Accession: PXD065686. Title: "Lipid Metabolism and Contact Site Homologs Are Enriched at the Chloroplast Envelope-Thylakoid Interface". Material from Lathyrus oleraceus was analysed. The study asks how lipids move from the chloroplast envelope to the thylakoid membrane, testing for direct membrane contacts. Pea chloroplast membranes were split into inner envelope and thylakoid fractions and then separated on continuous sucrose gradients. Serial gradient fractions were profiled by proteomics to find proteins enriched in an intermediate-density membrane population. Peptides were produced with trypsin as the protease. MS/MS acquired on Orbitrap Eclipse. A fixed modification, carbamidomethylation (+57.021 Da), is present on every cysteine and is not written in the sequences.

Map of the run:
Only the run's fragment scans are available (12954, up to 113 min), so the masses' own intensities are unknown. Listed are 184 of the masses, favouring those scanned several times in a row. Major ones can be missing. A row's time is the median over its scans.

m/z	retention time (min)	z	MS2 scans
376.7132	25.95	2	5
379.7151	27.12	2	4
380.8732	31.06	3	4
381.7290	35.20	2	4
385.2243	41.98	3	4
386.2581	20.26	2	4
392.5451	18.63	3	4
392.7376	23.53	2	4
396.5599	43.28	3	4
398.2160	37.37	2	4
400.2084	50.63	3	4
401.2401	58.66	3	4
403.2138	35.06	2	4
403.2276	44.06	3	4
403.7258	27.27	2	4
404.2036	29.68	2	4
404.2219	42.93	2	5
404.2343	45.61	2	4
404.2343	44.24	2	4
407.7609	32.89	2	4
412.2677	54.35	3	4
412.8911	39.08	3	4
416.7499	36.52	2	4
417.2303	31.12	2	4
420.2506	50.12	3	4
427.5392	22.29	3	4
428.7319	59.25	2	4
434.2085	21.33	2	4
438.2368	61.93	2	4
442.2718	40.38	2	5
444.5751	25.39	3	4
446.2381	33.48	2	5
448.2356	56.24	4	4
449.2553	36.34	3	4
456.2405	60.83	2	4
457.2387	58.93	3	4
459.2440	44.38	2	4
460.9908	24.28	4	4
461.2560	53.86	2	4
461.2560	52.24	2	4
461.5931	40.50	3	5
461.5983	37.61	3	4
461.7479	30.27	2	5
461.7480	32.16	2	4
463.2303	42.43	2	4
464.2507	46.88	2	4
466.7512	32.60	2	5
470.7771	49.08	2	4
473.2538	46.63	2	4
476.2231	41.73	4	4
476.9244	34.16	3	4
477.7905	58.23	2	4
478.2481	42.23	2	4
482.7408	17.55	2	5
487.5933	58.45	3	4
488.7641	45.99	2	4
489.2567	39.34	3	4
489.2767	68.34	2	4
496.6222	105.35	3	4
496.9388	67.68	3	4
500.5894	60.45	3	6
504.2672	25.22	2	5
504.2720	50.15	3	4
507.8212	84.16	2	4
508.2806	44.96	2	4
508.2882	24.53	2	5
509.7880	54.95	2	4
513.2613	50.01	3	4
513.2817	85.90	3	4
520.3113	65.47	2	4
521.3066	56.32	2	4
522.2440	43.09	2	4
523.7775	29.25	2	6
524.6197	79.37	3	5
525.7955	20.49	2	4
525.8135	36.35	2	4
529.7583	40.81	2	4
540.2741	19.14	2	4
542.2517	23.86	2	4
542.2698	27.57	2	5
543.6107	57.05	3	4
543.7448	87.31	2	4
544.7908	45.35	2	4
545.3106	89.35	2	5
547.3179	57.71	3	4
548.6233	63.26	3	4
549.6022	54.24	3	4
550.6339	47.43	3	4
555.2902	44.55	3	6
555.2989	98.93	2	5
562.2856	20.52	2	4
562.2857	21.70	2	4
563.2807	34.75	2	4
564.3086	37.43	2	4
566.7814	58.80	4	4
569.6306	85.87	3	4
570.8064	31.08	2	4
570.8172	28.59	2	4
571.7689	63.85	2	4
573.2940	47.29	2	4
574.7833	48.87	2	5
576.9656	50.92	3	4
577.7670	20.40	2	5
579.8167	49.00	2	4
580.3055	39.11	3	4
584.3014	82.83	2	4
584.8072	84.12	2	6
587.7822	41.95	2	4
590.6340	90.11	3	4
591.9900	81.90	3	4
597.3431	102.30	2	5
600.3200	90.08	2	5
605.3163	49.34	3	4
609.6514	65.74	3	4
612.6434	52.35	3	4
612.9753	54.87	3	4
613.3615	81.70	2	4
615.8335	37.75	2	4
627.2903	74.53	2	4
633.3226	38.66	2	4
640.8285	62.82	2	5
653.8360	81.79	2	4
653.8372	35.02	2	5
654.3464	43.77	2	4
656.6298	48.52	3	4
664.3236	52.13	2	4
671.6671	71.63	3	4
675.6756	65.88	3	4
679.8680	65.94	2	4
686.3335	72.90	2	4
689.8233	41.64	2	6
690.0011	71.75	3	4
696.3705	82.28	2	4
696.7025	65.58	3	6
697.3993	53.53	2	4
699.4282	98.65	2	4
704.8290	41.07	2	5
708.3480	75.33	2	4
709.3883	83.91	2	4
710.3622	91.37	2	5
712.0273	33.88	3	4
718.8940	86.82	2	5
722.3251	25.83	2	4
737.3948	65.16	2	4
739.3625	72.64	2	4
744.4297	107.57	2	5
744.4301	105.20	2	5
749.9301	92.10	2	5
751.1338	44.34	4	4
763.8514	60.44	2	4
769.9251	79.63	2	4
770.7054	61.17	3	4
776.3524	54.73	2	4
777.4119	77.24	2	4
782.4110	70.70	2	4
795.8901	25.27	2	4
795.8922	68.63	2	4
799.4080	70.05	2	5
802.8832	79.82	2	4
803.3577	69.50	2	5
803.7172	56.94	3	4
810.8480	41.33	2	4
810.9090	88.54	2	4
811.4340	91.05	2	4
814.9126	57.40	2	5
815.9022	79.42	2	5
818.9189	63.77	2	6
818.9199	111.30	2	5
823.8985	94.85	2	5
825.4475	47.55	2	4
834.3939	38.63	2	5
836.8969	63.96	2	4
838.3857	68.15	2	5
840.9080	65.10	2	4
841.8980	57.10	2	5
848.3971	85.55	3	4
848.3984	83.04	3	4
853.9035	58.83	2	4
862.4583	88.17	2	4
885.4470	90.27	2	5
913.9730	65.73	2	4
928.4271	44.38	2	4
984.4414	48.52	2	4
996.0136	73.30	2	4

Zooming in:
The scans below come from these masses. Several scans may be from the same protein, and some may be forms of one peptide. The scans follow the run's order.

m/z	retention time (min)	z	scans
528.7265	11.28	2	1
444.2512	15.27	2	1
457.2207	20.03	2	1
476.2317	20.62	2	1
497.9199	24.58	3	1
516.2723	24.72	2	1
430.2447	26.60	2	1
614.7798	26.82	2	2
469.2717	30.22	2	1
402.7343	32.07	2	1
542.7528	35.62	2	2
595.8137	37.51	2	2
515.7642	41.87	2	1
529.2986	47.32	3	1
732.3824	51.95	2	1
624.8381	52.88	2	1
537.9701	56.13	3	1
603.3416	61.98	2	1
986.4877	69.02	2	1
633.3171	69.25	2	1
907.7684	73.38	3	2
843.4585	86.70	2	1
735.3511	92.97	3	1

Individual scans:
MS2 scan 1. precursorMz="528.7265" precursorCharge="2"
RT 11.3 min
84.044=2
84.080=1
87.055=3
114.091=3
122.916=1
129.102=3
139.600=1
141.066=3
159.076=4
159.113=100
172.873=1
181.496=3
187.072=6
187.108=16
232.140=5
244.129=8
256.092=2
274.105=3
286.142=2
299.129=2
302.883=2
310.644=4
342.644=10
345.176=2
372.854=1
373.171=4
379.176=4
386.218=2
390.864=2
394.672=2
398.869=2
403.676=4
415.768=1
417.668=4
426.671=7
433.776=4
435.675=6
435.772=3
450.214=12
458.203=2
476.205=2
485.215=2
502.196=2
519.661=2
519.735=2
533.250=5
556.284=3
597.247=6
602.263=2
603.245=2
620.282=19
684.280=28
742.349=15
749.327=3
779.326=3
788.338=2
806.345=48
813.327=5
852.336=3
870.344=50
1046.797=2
Candidate: SVGESM[Oxidation]AM[Oxidation]GR
Match probability: 99%
Ions assigned: 232.140 y2; 379.176 y3; 450.214 y4; 597.247 y5; 299.129 y5 2+; 684.280 y6; 342.644 y6 2+; 813.327 y7; 870.344 y8; 435.675 y8 2+; 485.215 y9 2+; 187.108 b2; 244.129 b3; 373.171 b4; 533.250 y5-CH4SO; 620.282 y6-CH4SO; 310.644 y6-CH4SO 2+; 749.327 y7-CH4SO; 806.345 y8-CH4SO; 852.336 y8-H2O; 403.676 y8-CH4SO 2+; 426.671 y8-H2O 2+; 476.205 y9-H2O 2+; 159.113 a2; 345.176 a4; 159.076 int(GE-CO); 187.072 int(GE); 256.092 int(GES-H2O); 274.105 int(GES); 286.142 int(VGE); 84.044 imm(E-H2O)

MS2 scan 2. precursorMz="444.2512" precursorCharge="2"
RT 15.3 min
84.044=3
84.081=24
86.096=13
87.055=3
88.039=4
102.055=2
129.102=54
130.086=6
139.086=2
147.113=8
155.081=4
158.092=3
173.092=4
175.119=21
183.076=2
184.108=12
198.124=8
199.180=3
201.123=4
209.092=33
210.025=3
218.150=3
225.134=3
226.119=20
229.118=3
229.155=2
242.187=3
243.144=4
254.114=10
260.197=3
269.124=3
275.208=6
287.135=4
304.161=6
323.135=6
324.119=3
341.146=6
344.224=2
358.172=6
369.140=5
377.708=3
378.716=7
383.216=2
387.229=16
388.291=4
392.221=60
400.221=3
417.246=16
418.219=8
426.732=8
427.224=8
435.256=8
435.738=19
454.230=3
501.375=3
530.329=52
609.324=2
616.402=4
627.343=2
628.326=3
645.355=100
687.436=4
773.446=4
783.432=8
Candidate: NKDLLER
Match probability: 99%
Ions assigned: 175.119 y1; 304.161 y2; 417.246 y3; 530.329 y4; 645.355 y5; 773.446 y6; 387.229 y6 2+; 243.144 b2; 358.172 b3; 158.092 y1-NH3; 287.135 y2-NH3; 400.221 y3-NH3; 627.343 y5-H2O; 628.326 y5-NH3; 378.716 y6-NH3 2+; 225.134 b2-H2O; 226.119 b2-NH3; 341.146 b3-NH3; 454.230 b4-NH3; 87.055 a1; 435.738 prec-NH3 2+; 201.123 int(DL-CO); 229.118 int(DL); 84.044 imm(E-H2O); 84.081 imm(K-NH3); 86.096 imm(L/I); 88.039 imm(D); 102.055 imm(E)
Looks chimeric with: EAADIIKK, 2+, precursor 444.26. Ions: 147.113 y1; 275.208 y2; 388.291 y3; 501.375 y4; 616.402 y5; 687.436 y6

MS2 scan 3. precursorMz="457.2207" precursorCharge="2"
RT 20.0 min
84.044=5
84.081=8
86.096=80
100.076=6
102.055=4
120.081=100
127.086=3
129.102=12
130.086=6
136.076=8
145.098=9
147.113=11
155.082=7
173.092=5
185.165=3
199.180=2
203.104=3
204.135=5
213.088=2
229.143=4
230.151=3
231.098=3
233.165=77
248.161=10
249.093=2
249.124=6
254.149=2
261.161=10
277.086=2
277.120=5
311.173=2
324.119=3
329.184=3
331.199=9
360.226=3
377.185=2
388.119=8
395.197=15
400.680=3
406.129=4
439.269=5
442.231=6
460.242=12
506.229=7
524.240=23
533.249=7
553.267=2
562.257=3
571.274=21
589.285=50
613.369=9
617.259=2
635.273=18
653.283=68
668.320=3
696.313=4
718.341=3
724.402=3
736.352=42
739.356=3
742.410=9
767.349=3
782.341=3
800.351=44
Candidate: LFEEM[Oxidation]TK
Match probability: 99%
Ions assigned: 147.113 y1; 248.161 y2; 395.197 y3; 524.240 y4; 653.283 y5; 800.351 y6; 400.680 y6 2+; 261.161 b2; 129.102 y1-H2O; 130.086 y1-NH3; 230.151 y2-H2O; 331.199 y3-CH4SO; 377.185 y3-H2O; 460.242 y4-CH4SO; 506.229 y4-H2O; 589.285 y5-CH4SO; 635.273 y5-H2O; 736.352 y6-CH4SO; 782.341 y6-H2O; 233.165 a2; 249.093 int(M[Oxidation]T); 249.124 int(FE-CO); 277.086 int(EM[Oxidation]); 277.120 int(FE); 388.119 int(EEM[Oxidation]-H2O); 406.129 int(EEM[Oxidation]); 84.044 imm(E-H2O); 84.081 imm(K-NH3); 86.096 imm(L/I); 102.055 imm(E); 120.081 imm(F)

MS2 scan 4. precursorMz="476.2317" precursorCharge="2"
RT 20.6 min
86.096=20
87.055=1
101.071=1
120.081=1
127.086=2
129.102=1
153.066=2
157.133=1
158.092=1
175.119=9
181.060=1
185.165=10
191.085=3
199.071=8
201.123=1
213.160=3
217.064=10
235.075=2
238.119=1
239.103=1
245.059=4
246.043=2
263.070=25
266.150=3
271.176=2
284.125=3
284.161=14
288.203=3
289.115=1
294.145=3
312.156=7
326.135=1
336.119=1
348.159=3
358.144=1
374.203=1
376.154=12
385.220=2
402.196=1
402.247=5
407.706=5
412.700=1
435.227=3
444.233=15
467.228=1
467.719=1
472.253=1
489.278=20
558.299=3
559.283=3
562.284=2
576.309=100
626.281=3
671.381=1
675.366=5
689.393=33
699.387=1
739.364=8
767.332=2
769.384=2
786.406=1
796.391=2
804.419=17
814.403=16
Candidate: M[Oxidation]DISSNIR
Match probability: 99%
Ions assigned: 175.119 y1; 288.203 y2; 402.247 y3; 489.278 y4; 576.309 y5; 689.393 y6; 804.419 y7; 263.070 b2; 376.154 b3; 158.092 y1-NH3; 271.176 y2-NH3; 385.220 y3-NH3; 472.253 y4-NH3; 558.299 y5-H2O; 559.283 y5-NH3; 671.381 y6-H2O; 786.406 y7-H2O; 199.071 b2-CH4SO; 245.059 b2-H2O; 312.156 b3-CH4SO; 358.144 b3-H2O; 235.075 a2; 348.159 a3; 444.233 prec-CH4SO 2+; 467.228 prec-H2O 2+; 467.719 prec-NH3 2+; 201.123 int(IS); 289.115 int(SSN); 402.196 int(ISSN); 86.096 imm(L/I); 87.055 imm(N)

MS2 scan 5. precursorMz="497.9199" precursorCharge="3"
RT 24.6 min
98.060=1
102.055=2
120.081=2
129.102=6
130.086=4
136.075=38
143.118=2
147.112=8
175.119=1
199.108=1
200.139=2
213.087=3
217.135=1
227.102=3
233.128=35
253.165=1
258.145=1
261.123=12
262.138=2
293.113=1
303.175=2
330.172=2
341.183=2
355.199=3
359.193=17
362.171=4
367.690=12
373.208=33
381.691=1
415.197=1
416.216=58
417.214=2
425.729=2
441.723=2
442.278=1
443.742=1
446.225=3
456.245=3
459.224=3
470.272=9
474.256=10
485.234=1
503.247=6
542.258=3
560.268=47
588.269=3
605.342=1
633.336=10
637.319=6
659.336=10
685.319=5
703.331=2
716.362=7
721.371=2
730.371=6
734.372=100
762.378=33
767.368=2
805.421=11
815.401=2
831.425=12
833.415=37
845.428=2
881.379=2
Candidate: IRAEYEAVGGSPDK
Match probability: 99%
Ions assigned: 147.112 y1; 262.138 y2; 359.193 y3; 446.225 y4; 503.247 y5; 560.268 y6; 659.336 y7; 330.172 y7 2+; 730.371 y8; 470.272 b4; 633.336 b5; 762.378 b6; 381.691 b6 2+; 833.415 b7; 417.214 b7 2+; 129.102 y1-H2O; 130.086 y1-NH3; 341.183 y3-H2O; 485.234 y5-H2O; 542.258 y6-H2O; 253.165 b2-NH3; 815.401 b7-H2O; 442.278 a4; 605.342 a5; 805.421 a7; 213.087 int(PD); 293.113 int(EY); 102.055 imm(E); 136.075 imm(Y)
Looks chimeric with: YPPYTPEK, 2+, precursor 497.75. Ions: 261.123 b2; 373.208 y3; 474.256 y4; 637.319 y5; 734.372 y6; 831.425 y7

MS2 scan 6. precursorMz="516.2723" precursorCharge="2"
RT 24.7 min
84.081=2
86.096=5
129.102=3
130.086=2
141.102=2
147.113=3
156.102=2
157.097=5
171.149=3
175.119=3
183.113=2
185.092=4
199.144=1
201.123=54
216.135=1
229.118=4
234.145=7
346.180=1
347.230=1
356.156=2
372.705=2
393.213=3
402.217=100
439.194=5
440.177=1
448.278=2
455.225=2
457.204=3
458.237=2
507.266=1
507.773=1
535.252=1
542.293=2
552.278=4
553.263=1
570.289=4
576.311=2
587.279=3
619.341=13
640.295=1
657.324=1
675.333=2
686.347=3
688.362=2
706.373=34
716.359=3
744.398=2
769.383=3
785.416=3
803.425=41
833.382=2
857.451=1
Candidate: DIPSGNTISK
Match probability: 99%
Ions assigned: 147.113 y1; 234.145 y2; 347.230 y3; 448.278 y4; 619.341 y6; 706.373 y7; 803.425 y8; 402.217 y8 2+; 229.118 b2; 129.102 y1-H2O; 130.086 y1-NH3; 216.135 y2-H2O; 688.362 y7-H2O; 785.416 y8-H2O; 393.213 y8-H2O 2+; 201.123 a2; 507.266 prec-H2O 2+; 157.097 int(PS-CO); 185.092 int(PS); 356.156 int(PSGN); 457.204 int(PSGNT); 570.289 int(PSGNTI); 84.081 imm(K-NH3); 86.096 imm(L/I); 507.773 prec-H2O 2+ iso1

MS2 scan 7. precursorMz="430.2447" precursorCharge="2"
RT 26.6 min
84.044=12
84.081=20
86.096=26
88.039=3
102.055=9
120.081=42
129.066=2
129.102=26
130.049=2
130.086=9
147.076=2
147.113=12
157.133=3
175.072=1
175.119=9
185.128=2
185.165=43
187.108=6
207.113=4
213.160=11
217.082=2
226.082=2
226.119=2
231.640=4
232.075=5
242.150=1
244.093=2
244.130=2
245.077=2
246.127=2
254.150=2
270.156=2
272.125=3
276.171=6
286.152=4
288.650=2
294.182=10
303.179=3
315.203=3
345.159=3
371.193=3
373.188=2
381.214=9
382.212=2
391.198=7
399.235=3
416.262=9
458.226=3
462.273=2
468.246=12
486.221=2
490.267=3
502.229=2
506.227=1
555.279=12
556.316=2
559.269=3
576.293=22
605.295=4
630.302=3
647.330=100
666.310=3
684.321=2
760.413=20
Candidate: VLACLQR
Match probability: 99%
Ions assigned: 175.119 y1; 303.179 y2; 416.262 y3; 576.293 y4; 288.650 y4 2+; 647.330 y5; 760.413 y6; 213.160 b2; 286.152 y2-NH3; 399.235 y3-NH3; 559.269 y4-NH3; 630.302 y5-NH3; 185.165 a2; 157.133 int(LA-CO); 185.128 int(LA); 232.075 int(AC); 242.150 int(LQ); 345.159 int(LAC); 84.044 imm(Q-NH3); 86.096 imm(L/I)
Looks chimeric with: FKDVDESSSFK, 3+, precursor 430.21. Ions: 147.113 y1; 276.171 b2; 294.182 y2; 381.214 y3; 391.198 b3; 468.246 y4; 490.267 b4; 555.279 y5; 605.295 b5; 684.321 y6

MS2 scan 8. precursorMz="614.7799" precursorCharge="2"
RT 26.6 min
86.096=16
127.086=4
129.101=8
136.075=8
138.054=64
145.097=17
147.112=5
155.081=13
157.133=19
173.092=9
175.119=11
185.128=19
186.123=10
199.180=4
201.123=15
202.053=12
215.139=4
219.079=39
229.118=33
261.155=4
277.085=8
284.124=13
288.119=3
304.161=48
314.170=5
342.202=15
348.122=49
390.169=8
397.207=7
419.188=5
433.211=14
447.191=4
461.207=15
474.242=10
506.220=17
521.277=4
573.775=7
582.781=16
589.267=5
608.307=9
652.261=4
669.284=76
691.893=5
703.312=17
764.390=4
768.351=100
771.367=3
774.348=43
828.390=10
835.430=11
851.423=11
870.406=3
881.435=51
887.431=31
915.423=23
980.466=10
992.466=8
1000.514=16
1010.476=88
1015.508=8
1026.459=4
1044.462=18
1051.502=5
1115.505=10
Candidate: AM[Oxidation]EIVYSDER
Match probability: 99%
Ions assigned: 175.119 y1; 304.161 y2; 419.188 y3; 506.220 y4; 669.284 y5; 768.351 y6; 881.435 y7; 1010.476 y8; 219.079 b2; 348.122 b3; 461.207 b4; 652.261 y5-NH3; 992.466 y8-H2O; 155.081 b2-CH4SO; 284.124 b3-CH4SO; 397.207 b4-CH4SO; 433.211 a4; 582.781 prec-CH4SO 2+; 277.085 int(M[Oxidation]E); 342.202 int(EIV); 390.169 int(M[Oxidation]EI); 86.096 imm(L/I); 136.075 imm(Y)
Looks chimeric with: IAESGYSM[Oxidation]LNK, 2+, precursor 614.80. Ions: 147.112 y1; 185.128 b2; 261.155 y2; 314.170 b3; 521.277 y4; 608.307 y5; 771.367 y6; 828.390 y7; 915.423 y8; 1044.462 y9; 1115.505 y10

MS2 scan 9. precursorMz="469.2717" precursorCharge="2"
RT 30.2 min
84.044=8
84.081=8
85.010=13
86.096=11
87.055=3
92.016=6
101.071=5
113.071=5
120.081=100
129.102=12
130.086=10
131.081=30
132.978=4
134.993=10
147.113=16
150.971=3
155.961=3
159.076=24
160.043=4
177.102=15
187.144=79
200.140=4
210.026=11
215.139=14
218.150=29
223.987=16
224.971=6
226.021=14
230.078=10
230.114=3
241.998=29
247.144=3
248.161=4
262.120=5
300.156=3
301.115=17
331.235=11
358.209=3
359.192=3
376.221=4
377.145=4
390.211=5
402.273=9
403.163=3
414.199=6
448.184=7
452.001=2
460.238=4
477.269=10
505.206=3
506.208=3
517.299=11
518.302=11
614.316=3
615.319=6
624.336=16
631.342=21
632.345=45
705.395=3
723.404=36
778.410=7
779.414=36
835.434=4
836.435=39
Candidate: TIVFTQTK
Match probability: 99%
Ions assigned: 147.113 y1; 248.161 y2; 376.221 y3; 477.269 y4; 624.336 y5; 723.404 y6; 215.139 b2; 129.102 y1-H2O; 130.086 y1-NH3; 358.209 y3-H2O; 359.192 y3-NH3; 460.238 y4-NH3; 705.395 y6-H2O; 187.144 a2; 84.044 imm(Q-NH3); 84.081 imm(K-NH3); 86.096 imm(L/I); 101.071 imm(Q); 120.081 imm(F)
Looks chimeric with: TGFNDAIAK, 2+, precursor 468.74. Ions: 159.076 b2; 218.150 y2; 331.235 y3; 402.273 y4; 517.299 y5; 631.342 y6; 778.410 y7; 835.434 y8

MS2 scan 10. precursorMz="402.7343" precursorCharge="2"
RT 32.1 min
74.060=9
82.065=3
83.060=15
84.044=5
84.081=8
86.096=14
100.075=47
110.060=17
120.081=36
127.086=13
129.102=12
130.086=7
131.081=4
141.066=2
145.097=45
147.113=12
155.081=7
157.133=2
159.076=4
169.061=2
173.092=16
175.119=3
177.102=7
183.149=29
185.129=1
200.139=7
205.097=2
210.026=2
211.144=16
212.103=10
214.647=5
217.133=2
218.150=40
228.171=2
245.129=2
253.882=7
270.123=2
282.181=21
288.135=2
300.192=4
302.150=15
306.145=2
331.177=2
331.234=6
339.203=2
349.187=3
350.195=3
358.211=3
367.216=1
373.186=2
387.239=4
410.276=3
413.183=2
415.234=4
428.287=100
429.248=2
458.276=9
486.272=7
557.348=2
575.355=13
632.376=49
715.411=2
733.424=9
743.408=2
Candidate: ATGFPIAK
Match probability: 99%
Ions assigned: 147.113 y1; 218.150 y2; 331.234 y3; 428.287 y4; 214.647 y4 2+; 575.355 y5; 632.376 y6; 733.424 y7; 367.216 y7 2+; 173.092 b2; 129.102 y1-H2O; 130.086 y1-NH3; 200.139 y2-H2O; 410.276 y4-H2O; 715.411 y7-H2O; 358.211 y7-H2O 2+; 155.081 b2-H2O; 212.103 b3-H2O; 145.097 a2; 131.081 int(TG-CO); 141.066 int(TG-H2O); 157.133 int(IA-CO); 159.076 int(TG); 177.102 int(GF-CO); 183.149 int(PI-CO); 185.129 int(IA); 205.097 int(GF); 211.144 int(PI); 217.133 int(FP-CO); 245.129 int(FP); 282.181 int(PIA); 288.135 int(TGF-H2O); 302.150 int(GFP); 306.145 int(TGF); 415.234 int(GFPI); 429.248 int(FPIA); 74.060 imm(T); 84.081 imm(K-NH3); 86.096 imm(L/I); 120.081 imm(F)

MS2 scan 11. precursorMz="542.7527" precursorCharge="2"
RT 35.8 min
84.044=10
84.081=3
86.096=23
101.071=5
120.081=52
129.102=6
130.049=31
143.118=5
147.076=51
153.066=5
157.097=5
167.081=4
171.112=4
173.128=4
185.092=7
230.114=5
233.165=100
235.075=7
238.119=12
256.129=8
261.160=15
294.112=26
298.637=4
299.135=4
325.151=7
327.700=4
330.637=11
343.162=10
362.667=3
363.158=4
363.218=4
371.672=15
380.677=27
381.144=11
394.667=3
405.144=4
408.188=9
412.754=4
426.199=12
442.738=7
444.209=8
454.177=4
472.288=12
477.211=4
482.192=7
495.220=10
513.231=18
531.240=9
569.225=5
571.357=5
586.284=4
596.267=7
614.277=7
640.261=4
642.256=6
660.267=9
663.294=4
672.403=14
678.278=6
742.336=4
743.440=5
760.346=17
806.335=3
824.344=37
Candidate: FIPSASTSM[Oxidation]Q
Match probability: 99%
Ions assigned: 147.076 y1; 294.112 y2; 381.144 y3; 482.192 y4; 569.225 y5; 640.261 y6; 824.344 y8; 261.160 b2; 130.049 y1-NH3; 230.114 y2-CH4SO; 663.294 y7-CH4SO; 760.346 y8-CH4SO; 806.335 y8-H2O; 233.165 a2; 157.097 int(PS-CO); 167.081 int(PS-H2O); 185.092 int(PS); 235.075 int(SM[Oxidation]); 238.119 int(PSA-H2O); 256.129 int(PSA); 343.162 int(PSAS); 444.209 int(PSAST); 531.240 int(PSASTS); 84.044 imm(Q-NH3); 86.096 imm(L/I); 101.071 imm(Q); 120.081 imm(F)

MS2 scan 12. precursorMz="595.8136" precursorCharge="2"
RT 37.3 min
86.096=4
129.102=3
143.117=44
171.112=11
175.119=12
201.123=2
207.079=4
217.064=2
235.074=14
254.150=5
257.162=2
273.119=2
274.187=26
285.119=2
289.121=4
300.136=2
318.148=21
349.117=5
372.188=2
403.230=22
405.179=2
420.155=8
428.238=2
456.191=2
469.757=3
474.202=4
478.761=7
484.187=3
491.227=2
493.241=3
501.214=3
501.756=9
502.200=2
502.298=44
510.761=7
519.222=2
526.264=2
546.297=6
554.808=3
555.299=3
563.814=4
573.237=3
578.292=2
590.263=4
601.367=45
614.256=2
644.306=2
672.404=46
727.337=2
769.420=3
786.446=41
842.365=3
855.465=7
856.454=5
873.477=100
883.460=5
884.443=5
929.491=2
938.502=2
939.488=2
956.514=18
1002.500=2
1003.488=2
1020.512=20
Candidate: GIM[Oxidation]SNAVVEVR
Match probability: 99%
Ions assigned: 175.119 y1; 274.187 y2; 403.230 y3; 502.298 y4; 601.367 y5; 672.404 y6; 786.446 y7; 873.477 y8; 1020.512 y9; 510.761 y9 2+; 171.112 b2; 318.148 b3; 405.179 b4; 519.222 b5; 590.263 b6; 257.162 y2-NH3; 769.420 y7-NH3; 855.465 y8-H2O; 856.454 y8-NH3; 428.238 y8-H2O 2+; 956.514 y9-CH4SO; 1002.500 y9-H2O; 1003.488 y9-NH3; 478.761 y9-CH4SO 2+; 501.756 y9-H2O 2+; 254.150 b3-CH4SO; 300.136 b3-H2O; 501.214 b5-H2O; 502.200 b5-NH3; 526.264 b6-CH4SO; 573.237 b6-NH3; 143.117 a2; 491.227 a5; 563.814 prec-CH4SO 2+; 207.079 int(M[Oxidation]S-CO); 217.064 int(M[Oxidation]S-H2O); 235.074 int(M[Oxidation]S); 273.119 int(SNA); 349.117 int(M[Oxidation]SN); 372.188 int(SNAV); 420.155 int(M[Oxidation]SNA); 86.096 imm(L/I)

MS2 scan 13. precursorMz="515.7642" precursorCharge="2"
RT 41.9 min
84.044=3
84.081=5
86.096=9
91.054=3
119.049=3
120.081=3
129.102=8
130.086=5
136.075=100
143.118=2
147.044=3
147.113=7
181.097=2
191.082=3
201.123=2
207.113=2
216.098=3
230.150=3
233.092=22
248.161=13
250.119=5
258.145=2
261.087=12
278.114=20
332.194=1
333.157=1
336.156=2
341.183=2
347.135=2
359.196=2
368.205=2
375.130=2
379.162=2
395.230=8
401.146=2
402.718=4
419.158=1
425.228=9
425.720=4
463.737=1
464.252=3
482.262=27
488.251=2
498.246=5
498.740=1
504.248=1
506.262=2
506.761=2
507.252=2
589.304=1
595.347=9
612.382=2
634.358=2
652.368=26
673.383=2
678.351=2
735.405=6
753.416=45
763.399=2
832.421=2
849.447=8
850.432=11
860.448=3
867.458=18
Candidate: YNTGISFTK
Match probability: 99%
Ions assigned: 147.113 y1; 248.161 y2; 395.230 y3; 482.262 y4; 595.347 y5; 652.368 y6; 753.416 y7; 867.458 y8; 278.114 b2; 379.162 b3; 129.102 y1-H2O; 130.086 y1-NH3; 230.150 y2-H2O; 464.252 y4-H2O; 634.358 y6-H2O; 735.405 y7-H2O; 368.205 y7-H2O 2+; 849.447 y8-H2O; 850.432 y8-NH3; 425.228 y8-H2O 2+; 425.720 y8-NH3 2+; 261.087 b2-NH3; 419.158 b4-NH3; 250.119 a2; 506.761 prec-H2O 2+; 507.252 prec-NH3 2+; 201.123 int(IS); 216.098 int(NT); 258.145 int(GIS); 336.156 int(SFT); 359.196 int(TGIS); 84.081 imm(K-NH3); 86.096 imm(L/I); 120.081 imm(F); 136.075 imm(Y)

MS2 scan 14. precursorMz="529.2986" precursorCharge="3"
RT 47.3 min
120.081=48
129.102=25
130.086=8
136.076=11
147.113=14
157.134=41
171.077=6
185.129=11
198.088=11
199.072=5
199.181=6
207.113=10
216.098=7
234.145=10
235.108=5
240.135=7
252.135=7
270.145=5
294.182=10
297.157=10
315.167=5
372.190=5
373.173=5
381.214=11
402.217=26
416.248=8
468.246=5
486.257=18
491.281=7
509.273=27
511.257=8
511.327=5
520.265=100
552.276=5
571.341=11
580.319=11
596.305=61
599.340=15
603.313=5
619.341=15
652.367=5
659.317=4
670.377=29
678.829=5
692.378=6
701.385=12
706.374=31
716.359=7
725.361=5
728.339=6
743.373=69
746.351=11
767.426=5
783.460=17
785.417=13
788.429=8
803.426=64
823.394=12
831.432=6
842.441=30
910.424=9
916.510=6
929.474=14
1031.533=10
Against scan 6, the neutral mass is about 554.34 Da heavier. Recurring here: scan 6's y1, y2, y6, y7, y8 and y8 2+. Moved by the same mass: that scan's b2 to 783.460 (b7 here).
Candidate: ALLEKDIPSGNTISK
Match probability: 99%
Ions assigned: 147.113 y1; 234.145 y2; 619.341 y6; 706.374 y7; 803.426 y8; 402.217 y8 2+; 916.510 y9; 1031.533 y10; 580.319 y11 2+; 701.385 y13 2+; 185.129 b2; 670.377 b6; 783.460 b7; 129.102 y1-H2O; 130.086 y1-NH3; 785.417 y8-H2O; 692.378 y13-H2O 2+; 652.367 b6-H2O; 157.134 a2; 373.173 int(EKD); 486.257 int(LEKD)
Looks chimeric with: QSVFSGASFK, 2+, precursor 529.27. Ions: 216.098 b2; 294.182 y2; 315.167 b3; 381.214 y3; 509.273 y5; 596.305 y6; 743.373 y7; 842.441 y8; 929.474 y9

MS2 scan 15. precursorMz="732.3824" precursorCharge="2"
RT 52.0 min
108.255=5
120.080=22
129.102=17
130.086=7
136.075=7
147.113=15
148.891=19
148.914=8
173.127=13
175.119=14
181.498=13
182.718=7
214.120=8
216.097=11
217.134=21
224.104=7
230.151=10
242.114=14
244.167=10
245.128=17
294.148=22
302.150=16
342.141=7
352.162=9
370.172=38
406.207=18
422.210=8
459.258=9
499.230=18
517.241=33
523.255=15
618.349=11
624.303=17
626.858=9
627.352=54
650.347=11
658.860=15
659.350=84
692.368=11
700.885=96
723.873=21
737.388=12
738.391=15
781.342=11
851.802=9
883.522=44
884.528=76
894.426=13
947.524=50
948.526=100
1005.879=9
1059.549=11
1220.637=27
Candidate: FPGSQPILTTQM[Oxidation]K
Match probability: 99%
Ions assigned: 147.113 y1; 294.148 y2; 422.210 y3; 523.255 y4; 624.303 y5; 737.388 y6; 947.524 y8; 245.128 b2; 302.150 b3; 517.241 b5; 129.102 y1-H2O; 130.086 y1-NH3; 230.151 y2-CH4SO; 459.258 y4-CH4SO; 883.522 y8-CH4SO; 499.230 b5-H2O; 217.134 a2; 723.873 prec-NH3 2+; 224.104 int(PGS-H2O); 242.114 int(PGS); 370.172 int(PGSQ); 120.080 imm(F)

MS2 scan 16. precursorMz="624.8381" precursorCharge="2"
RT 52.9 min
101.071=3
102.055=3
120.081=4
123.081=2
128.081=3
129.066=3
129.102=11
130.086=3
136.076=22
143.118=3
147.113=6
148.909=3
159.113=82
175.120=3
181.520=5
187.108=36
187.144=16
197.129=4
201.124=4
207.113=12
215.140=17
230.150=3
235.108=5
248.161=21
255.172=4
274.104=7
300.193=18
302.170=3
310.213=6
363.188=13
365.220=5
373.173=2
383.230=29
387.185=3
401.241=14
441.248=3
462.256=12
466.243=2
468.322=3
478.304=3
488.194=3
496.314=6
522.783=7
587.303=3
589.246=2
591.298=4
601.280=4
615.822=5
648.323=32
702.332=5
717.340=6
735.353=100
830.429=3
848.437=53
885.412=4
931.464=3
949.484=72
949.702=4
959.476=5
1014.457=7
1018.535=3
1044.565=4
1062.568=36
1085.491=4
Candidate: SVLTISGEVDTK
Match probability: 99%
Ions assigned: 147.113 y1; 248.161 y2; 363.188 y3; 462.256 y4; 591.298 y5; 648.323 y6; 735.353 y7; 848.437 y8; 949.484 y9; 1062.568 y10; 187.108 b2; 300.193 b3; 401.241 b4; 129.102 y1-H2O; 130.086 y1-NH3; 230.150 y2-H2O; 717.340 y7-H2O; 830.429 y8-H2O; 466.243 y9-H2O 2+; 1044.565 y10-H2O; 522.783 y10-H2O 2+; 383.230 b4-H2O; 496.314 b5-H2O; 159.113 a2; 187.144 int(LT-CO); 197.129 int(LT-H2O); 201.124 int(IS); 215.140 int(LT); 274.104 int(SGE); 302.170 int(TIS); 373.173 int(SGEV); 102.055 imm(E)

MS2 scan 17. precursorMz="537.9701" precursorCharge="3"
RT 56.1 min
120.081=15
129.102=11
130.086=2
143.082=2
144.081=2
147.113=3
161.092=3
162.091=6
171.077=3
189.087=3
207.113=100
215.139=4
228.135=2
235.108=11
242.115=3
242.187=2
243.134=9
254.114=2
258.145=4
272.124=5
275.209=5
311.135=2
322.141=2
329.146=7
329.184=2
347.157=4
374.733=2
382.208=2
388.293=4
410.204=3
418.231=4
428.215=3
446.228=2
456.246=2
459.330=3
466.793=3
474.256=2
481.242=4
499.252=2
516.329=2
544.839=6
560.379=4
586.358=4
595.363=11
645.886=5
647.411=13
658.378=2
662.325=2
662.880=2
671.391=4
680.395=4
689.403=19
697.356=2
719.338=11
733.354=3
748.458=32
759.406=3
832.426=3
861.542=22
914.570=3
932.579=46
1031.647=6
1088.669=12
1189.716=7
Candidate: SFSTTGVALTSTALKK
Match probability: 99%
Ions assigned: 147.113 y1; 275.209 y2; 388.293 y3; 459.330 y4; 560.379 y5; 647.411 y6; 748.458 y7; 374.733 y7 2+; 861.542 y8; 932.579 y9; 466.793 y9 2+; 1031.647 y10; 516.329 y10 2+; 1088.669 y11; 544.839 y11 2+; 1189.716 y12; 595.363 y12 2+; 645.886 y13 2+; 689.403 y14 2+; 235.108 b2; 322.141 b3; 129.102 y1-H2O; 130.086 y1-NH3; 914.570 y9-H2O; 586.358 y12-H2O 2+; 680.395 y14-H2O 2+; 733.354 b8-H2O; 207.113 a2; 161.092 int(ST-CO); 171.077 int(ST-H2O); 189.087 int(ST); 215.139 int(LT); 228.135 int(GVA); 242.187 int(LK); 258.145 int(TGV); 329.184 int(TGVA); 347.157 int(STTG); 120.081 imm(F)

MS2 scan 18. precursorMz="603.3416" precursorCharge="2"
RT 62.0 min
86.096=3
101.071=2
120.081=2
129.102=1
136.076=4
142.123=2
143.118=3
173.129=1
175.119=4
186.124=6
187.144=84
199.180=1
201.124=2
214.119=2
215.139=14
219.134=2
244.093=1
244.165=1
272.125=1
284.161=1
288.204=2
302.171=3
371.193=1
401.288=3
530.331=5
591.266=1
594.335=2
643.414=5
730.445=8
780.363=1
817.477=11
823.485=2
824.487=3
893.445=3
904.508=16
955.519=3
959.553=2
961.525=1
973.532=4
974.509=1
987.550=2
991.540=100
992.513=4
Candidate: TISSSSLEIIR
Match probability: 99%
Ions assigned: 175.119 y1; 288.204 y2; 401.288 y3; 530.331 y4; 643.414 y5; 730.445 y6; 817.477 y7; 904.508 y8; 991.540 y9; 215.139 b2; 302.171 b3; 973.532 y9-H2O; 974.509 y9-NH3; 284.161 b3-H2O; 371.193 b4-H2O; 187.144 a2; 594.335 prec-H2O 2+; 173.129 int(IS-CO); 201.124 int(IS); 86.096 imm(L/I)

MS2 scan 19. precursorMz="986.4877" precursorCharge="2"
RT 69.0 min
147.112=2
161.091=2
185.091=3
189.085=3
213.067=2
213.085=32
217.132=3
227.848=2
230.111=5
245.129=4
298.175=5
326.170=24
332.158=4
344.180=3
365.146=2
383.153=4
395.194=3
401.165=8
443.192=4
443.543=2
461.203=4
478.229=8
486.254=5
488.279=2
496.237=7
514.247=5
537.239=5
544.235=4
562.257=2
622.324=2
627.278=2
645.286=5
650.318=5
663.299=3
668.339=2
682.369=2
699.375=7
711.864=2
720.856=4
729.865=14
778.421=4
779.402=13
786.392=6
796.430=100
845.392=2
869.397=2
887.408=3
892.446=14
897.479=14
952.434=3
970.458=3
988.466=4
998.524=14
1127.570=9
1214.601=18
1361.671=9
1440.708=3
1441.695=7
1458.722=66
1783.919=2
Candidate: STPDLPFSETTPPNNNIK
Match probability: 99%
Ions assigned: 147.112 y1; 488.279 y4; 699.375 y6; 796.430 y7; 897.479 y8; 998.524 y9; 1127.570 y10; 1214.601 y11; 1361.671 y12; 1458.722 y13; 729.865 y13 2+; 892.446 y16 2+; 189.085 b2; 401.165 b4; 514.247 b5; 845.392 b8; 779.402 y7-NH3; 1440.708 y13-H2O; 1441.695 y13-NH3; 720.856 y13-H2O 2+; 383.153 b4-H2O; 496.237 b5-H2O; 161.091 a2; 486.254 a5; 185.091 int(PD-CO); 213.085 int(PD); 217.132 int(PF-CO); 245.129 int(PF); 326.170 int(PDL); 332.158 int(PFS); 461.203 int(PFSE); 537.239 int(PPNNN); 663.299 int(PFSETT)

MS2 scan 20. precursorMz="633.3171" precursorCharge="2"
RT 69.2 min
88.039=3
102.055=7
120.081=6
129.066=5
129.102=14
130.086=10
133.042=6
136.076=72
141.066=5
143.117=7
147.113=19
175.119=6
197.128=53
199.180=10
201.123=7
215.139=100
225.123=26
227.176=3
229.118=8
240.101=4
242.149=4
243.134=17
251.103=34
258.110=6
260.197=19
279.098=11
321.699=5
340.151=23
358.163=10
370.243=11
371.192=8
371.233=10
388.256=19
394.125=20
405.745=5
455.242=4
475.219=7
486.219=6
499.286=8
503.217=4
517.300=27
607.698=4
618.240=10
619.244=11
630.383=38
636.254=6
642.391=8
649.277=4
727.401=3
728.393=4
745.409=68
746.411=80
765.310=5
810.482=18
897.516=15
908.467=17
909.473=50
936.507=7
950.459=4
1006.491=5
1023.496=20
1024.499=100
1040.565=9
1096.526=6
Candidate: ELDYDLEQLK
Match probability: 99%
Ions assigned: 147.113 y1; 260.197 y2; 388.256 y3; 517.300 y4; 630.383 y5; 745.409 y6; 908.467 y7; 1023.496 y8; 243.134 b2; 358.163 b3; 636.254 b5; 129.102 y1-H2O; 130.086 y1-NH3; 370.243 y3-H2O; 371.233 y3-NH3; 499.286 y4-H2O; 727.401 y6-H2O; 225.123 b2-H2O; 340.151 b3-H2O; 503.217 b4-H2O; 618.240 b5-H2O; 102.055 a1; 215.139 a2; 201.123 int(LD-CO); 229.118 int(LD); 242.149 int(QL); 251.103 int(DY-CO); 258.110 int(EQ); 279.098 int(DY); 371.192 int(LEQ); 394.125 int(DYD); 486.219 int(DLEQ); 88.039 imm(D); 136.076 imm(Y)

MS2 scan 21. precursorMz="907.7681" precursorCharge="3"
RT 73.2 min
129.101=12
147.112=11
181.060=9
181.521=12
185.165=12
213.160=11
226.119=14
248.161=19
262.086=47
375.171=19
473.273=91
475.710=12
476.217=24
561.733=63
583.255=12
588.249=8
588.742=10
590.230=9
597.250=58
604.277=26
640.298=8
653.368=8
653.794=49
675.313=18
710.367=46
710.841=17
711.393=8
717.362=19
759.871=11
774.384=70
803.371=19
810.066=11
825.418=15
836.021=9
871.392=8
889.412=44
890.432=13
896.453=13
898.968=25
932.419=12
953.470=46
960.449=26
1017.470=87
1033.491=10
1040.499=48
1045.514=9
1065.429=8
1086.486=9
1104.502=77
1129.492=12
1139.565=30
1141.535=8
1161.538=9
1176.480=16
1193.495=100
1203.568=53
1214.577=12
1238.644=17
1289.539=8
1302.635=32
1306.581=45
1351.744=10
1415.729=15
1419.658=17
Candidate: no peptide assigned

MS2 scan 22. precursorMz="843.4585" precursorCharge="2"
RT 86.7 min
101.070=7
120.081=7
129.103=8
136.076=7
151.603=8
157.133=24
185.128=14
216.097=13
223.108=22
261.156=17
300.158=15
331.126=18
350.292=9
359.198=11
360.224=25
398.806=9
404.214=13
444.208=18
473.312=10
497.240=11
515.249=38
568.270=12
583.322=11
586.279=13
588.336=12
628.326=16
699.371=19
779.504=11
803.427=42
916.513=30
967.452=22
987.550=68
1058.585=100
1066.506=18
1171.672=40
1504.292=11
Candidate: ALDSQIAALSQDIVNK
Match probability: 99%
Ions assigned: 261.156 y2; 360.224 y3; 473.312 y4; 588.336 y5; 803.427 y7; 916.513 y8; 987.550 y9; 1058.585 y10; 1171.672 y11; 185.128 b2; 300.158 b3; 515.249 b5; 628.326 b6; 699.371 b7; 129.103 y1-H2O; 497.240 b5-H2O; 157.133 a2; 216.097 int(SQ); 331.126 int(DSQ); 444.208 int(LDSQ); 101.070 imm(Q)

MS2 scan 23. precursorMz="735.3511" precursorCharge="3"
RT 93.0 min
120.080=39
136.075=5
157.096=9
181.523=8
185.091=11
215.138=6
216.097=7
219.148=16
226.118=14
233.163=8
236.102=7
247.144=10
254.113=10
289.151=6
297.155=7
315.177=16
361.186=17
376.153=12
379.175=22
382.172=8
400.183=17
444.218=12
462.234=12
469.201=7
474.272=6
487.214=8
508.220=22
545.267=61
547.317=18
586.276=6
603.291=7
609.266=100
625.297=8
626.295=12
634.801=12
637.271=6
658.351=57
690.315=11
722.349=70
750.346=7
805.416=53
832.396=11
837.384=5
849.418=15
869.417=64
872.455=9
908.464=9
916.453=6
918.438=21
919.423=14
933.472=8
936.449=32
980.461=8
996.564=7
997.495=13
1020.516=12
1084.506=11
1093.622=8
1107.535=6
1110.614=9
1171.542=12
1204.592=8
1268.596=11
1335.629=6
Candidate: VFNLM[Oxidation]DLSPSSQFITEGM[Oxidation]R
Match probability: 99%
Ions assigned: 379.175 y3; 508.220 y4; 609.266 y5; 722.349 y6; 869.417 y7; 1084.506 y9; 1171.542 y10; 586.276 y10 2+; 1268.596 y11; 634.801 y11 2+; 247.144 b2; 361.186 b3; 474.272 b4; 849.418 b7; 936.449 b8; 1335.629 b12; 315.177 y3-CH4SO; 444.218 y4-CH4SO; 545.267 y5-CH4SO; 658.351 y6-CH4SO; 805.416 y7-CH4SO; 1020.516 y9-CH4SO; 1204.592 y11-CH4SO; 603.291 b5-H2O; 832.396 b7-NH3; 872.455 b8-CH4SO; 918.438 b8-H2O; 919.423 b8-NH3; 219.148 a2; 157.096 int(SP-CO); 185.091 int(SP); 215.138 int(IT); 216.097 int(SQ); 376.153 int(LM[Oxidation]D); 400.183 int(PSSQ); 120.080 imm(F)

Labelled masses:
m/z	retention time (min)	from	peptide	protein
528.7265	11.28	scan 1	SVGESM[Oxidation]AM[Oxidation]GR	Carbamoyl phosphate synthase arginine-specific large chain, chloroplastic (A0A9D5AP59)
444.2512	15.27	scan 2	NKDLLER	Smr domain-containing protein (A0A9D4XCB9)
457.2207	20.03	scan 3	LFEEM[Oxidation]TK	Smr domain-containing protein (A0A9D4XCB9)
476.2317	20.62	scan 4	M[Oxidation]DISSNIR	ABC transporter B member 26 (A0A9D4YHW5)
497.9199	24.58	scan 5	IRAEYEAVGGSPDK	L-ascorbate peroxidase (A0A9D4WQH1)
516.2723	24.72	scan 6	DIPSGNTISK	RNA helicase (A0A9D4XTH6)
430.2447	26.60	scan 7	VLACLQR	Smr domain-containing protein (A0A9D4XCB9)
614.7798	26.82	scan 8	AM[Oxidation]EIVYSDER	Carbamoyl phosphate synthase arginine-specific large chain, chloroplastic (A0A9D5AP59)
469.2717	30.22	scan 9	TIVFTQTK	RNA helicase (A0A9D4XTH6)
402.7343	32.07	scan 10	ATGFPIAK	Carbamoyl phosphate synthase arginine-specific large chain, chloroplastic (A0A9D5AP59)
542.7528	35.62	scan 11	FIPSASTSM[Oxidation]Q	Transmembrane protein (A0A9D4WT45)
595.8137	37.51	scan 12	GIM[Oxidation]SNAVVEVR	Smr domain-containing protein (A0A9D4XCB9)
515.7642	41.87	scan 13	YNTGISFTK	Voltage-dependent anion-selective channel protein 2 (A0A9D4YH14)
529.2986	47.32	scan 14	ALLEKDIPSGNTISK	RNA helicase (A0A9D4XTH6)
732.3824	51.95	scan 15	FPGSQPILTTQM[Oxidation]K	Carbamoyl phosphate synthase arginine-specific large chain, chloroplastic (A0A9D5AP59)
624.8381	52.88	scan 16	SVLTISGEVDTK	Voltage-dependent anion-selective channel protein 2 (A0A9D4YH14)
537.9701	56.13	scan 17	SFSTTGVALTSTALKK	Voltage-dependent anion-selective channel protein 2 (A0A9D4YH14)
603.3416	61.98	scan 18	TISSSSLEIIR	Carbamoyl phosphate synthase arginine-specific large chain, chloroplastic (A0A9D5AP59)
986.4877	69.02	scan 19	STPDLPFSETTPPNNNIK	a variant or close relative of Smr domain-containing protein (A0A9D4XCB9)
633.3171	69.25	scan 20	ELDYDLEQLK	Carbamoyl phosphate synthase arginine-specific large chain, chloroplastic (A0A9D5AP59)
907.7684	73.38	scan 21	no label	-
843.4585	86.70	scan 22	ALDSQIAALSQDIVNK	ATP synthase subunit b', chloroplastic (A0A9D5B718)
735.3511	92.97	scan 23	VFNLM[Oxidation]DLSPSSQFITEGM[Oxidation]R	ABC transporter B member 26 (A0A9D4YHW5)

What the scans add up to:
- Scans 1, 8, 10, 15, 18 and 20: 6 peptides of Carbamoyl phosphate synthase arginine-specific large chain, chloroplastic (KIW84_057661, A0A9D5AP59). These scans cover residues 392-399, 444-466, 493-502, 813-822 and 890-900 of its 1169 residues.
- Scans 2, 3, 7, 12 and 19: 5 peptides of Smr domain-containing protein (KIW84_042400, A0A9D4XCB9) or of its close relatives.
- Scans 4 and 23: 2 peptides of ABC transporter B member 26 (KIW84_023056, A0A9D4YHW5). These scans cover residues 474-492 and 590-597 of its 784 residues.
- Scans 6, 9 and 14: 3 peptides of RNA helicase (KIW84_030752, A0A9D4XTH6). These scans cover residues 367-374 and 623-637 of its 784 residues.
- Scans 13, 16 and 17: 3 peptides of Voltage-dependent anion-selective channel protein 2 (KIW84_025012, A0A9D4YH14). These scans cover residues 65-80, 190-198 and 281-292 of its 308 residues.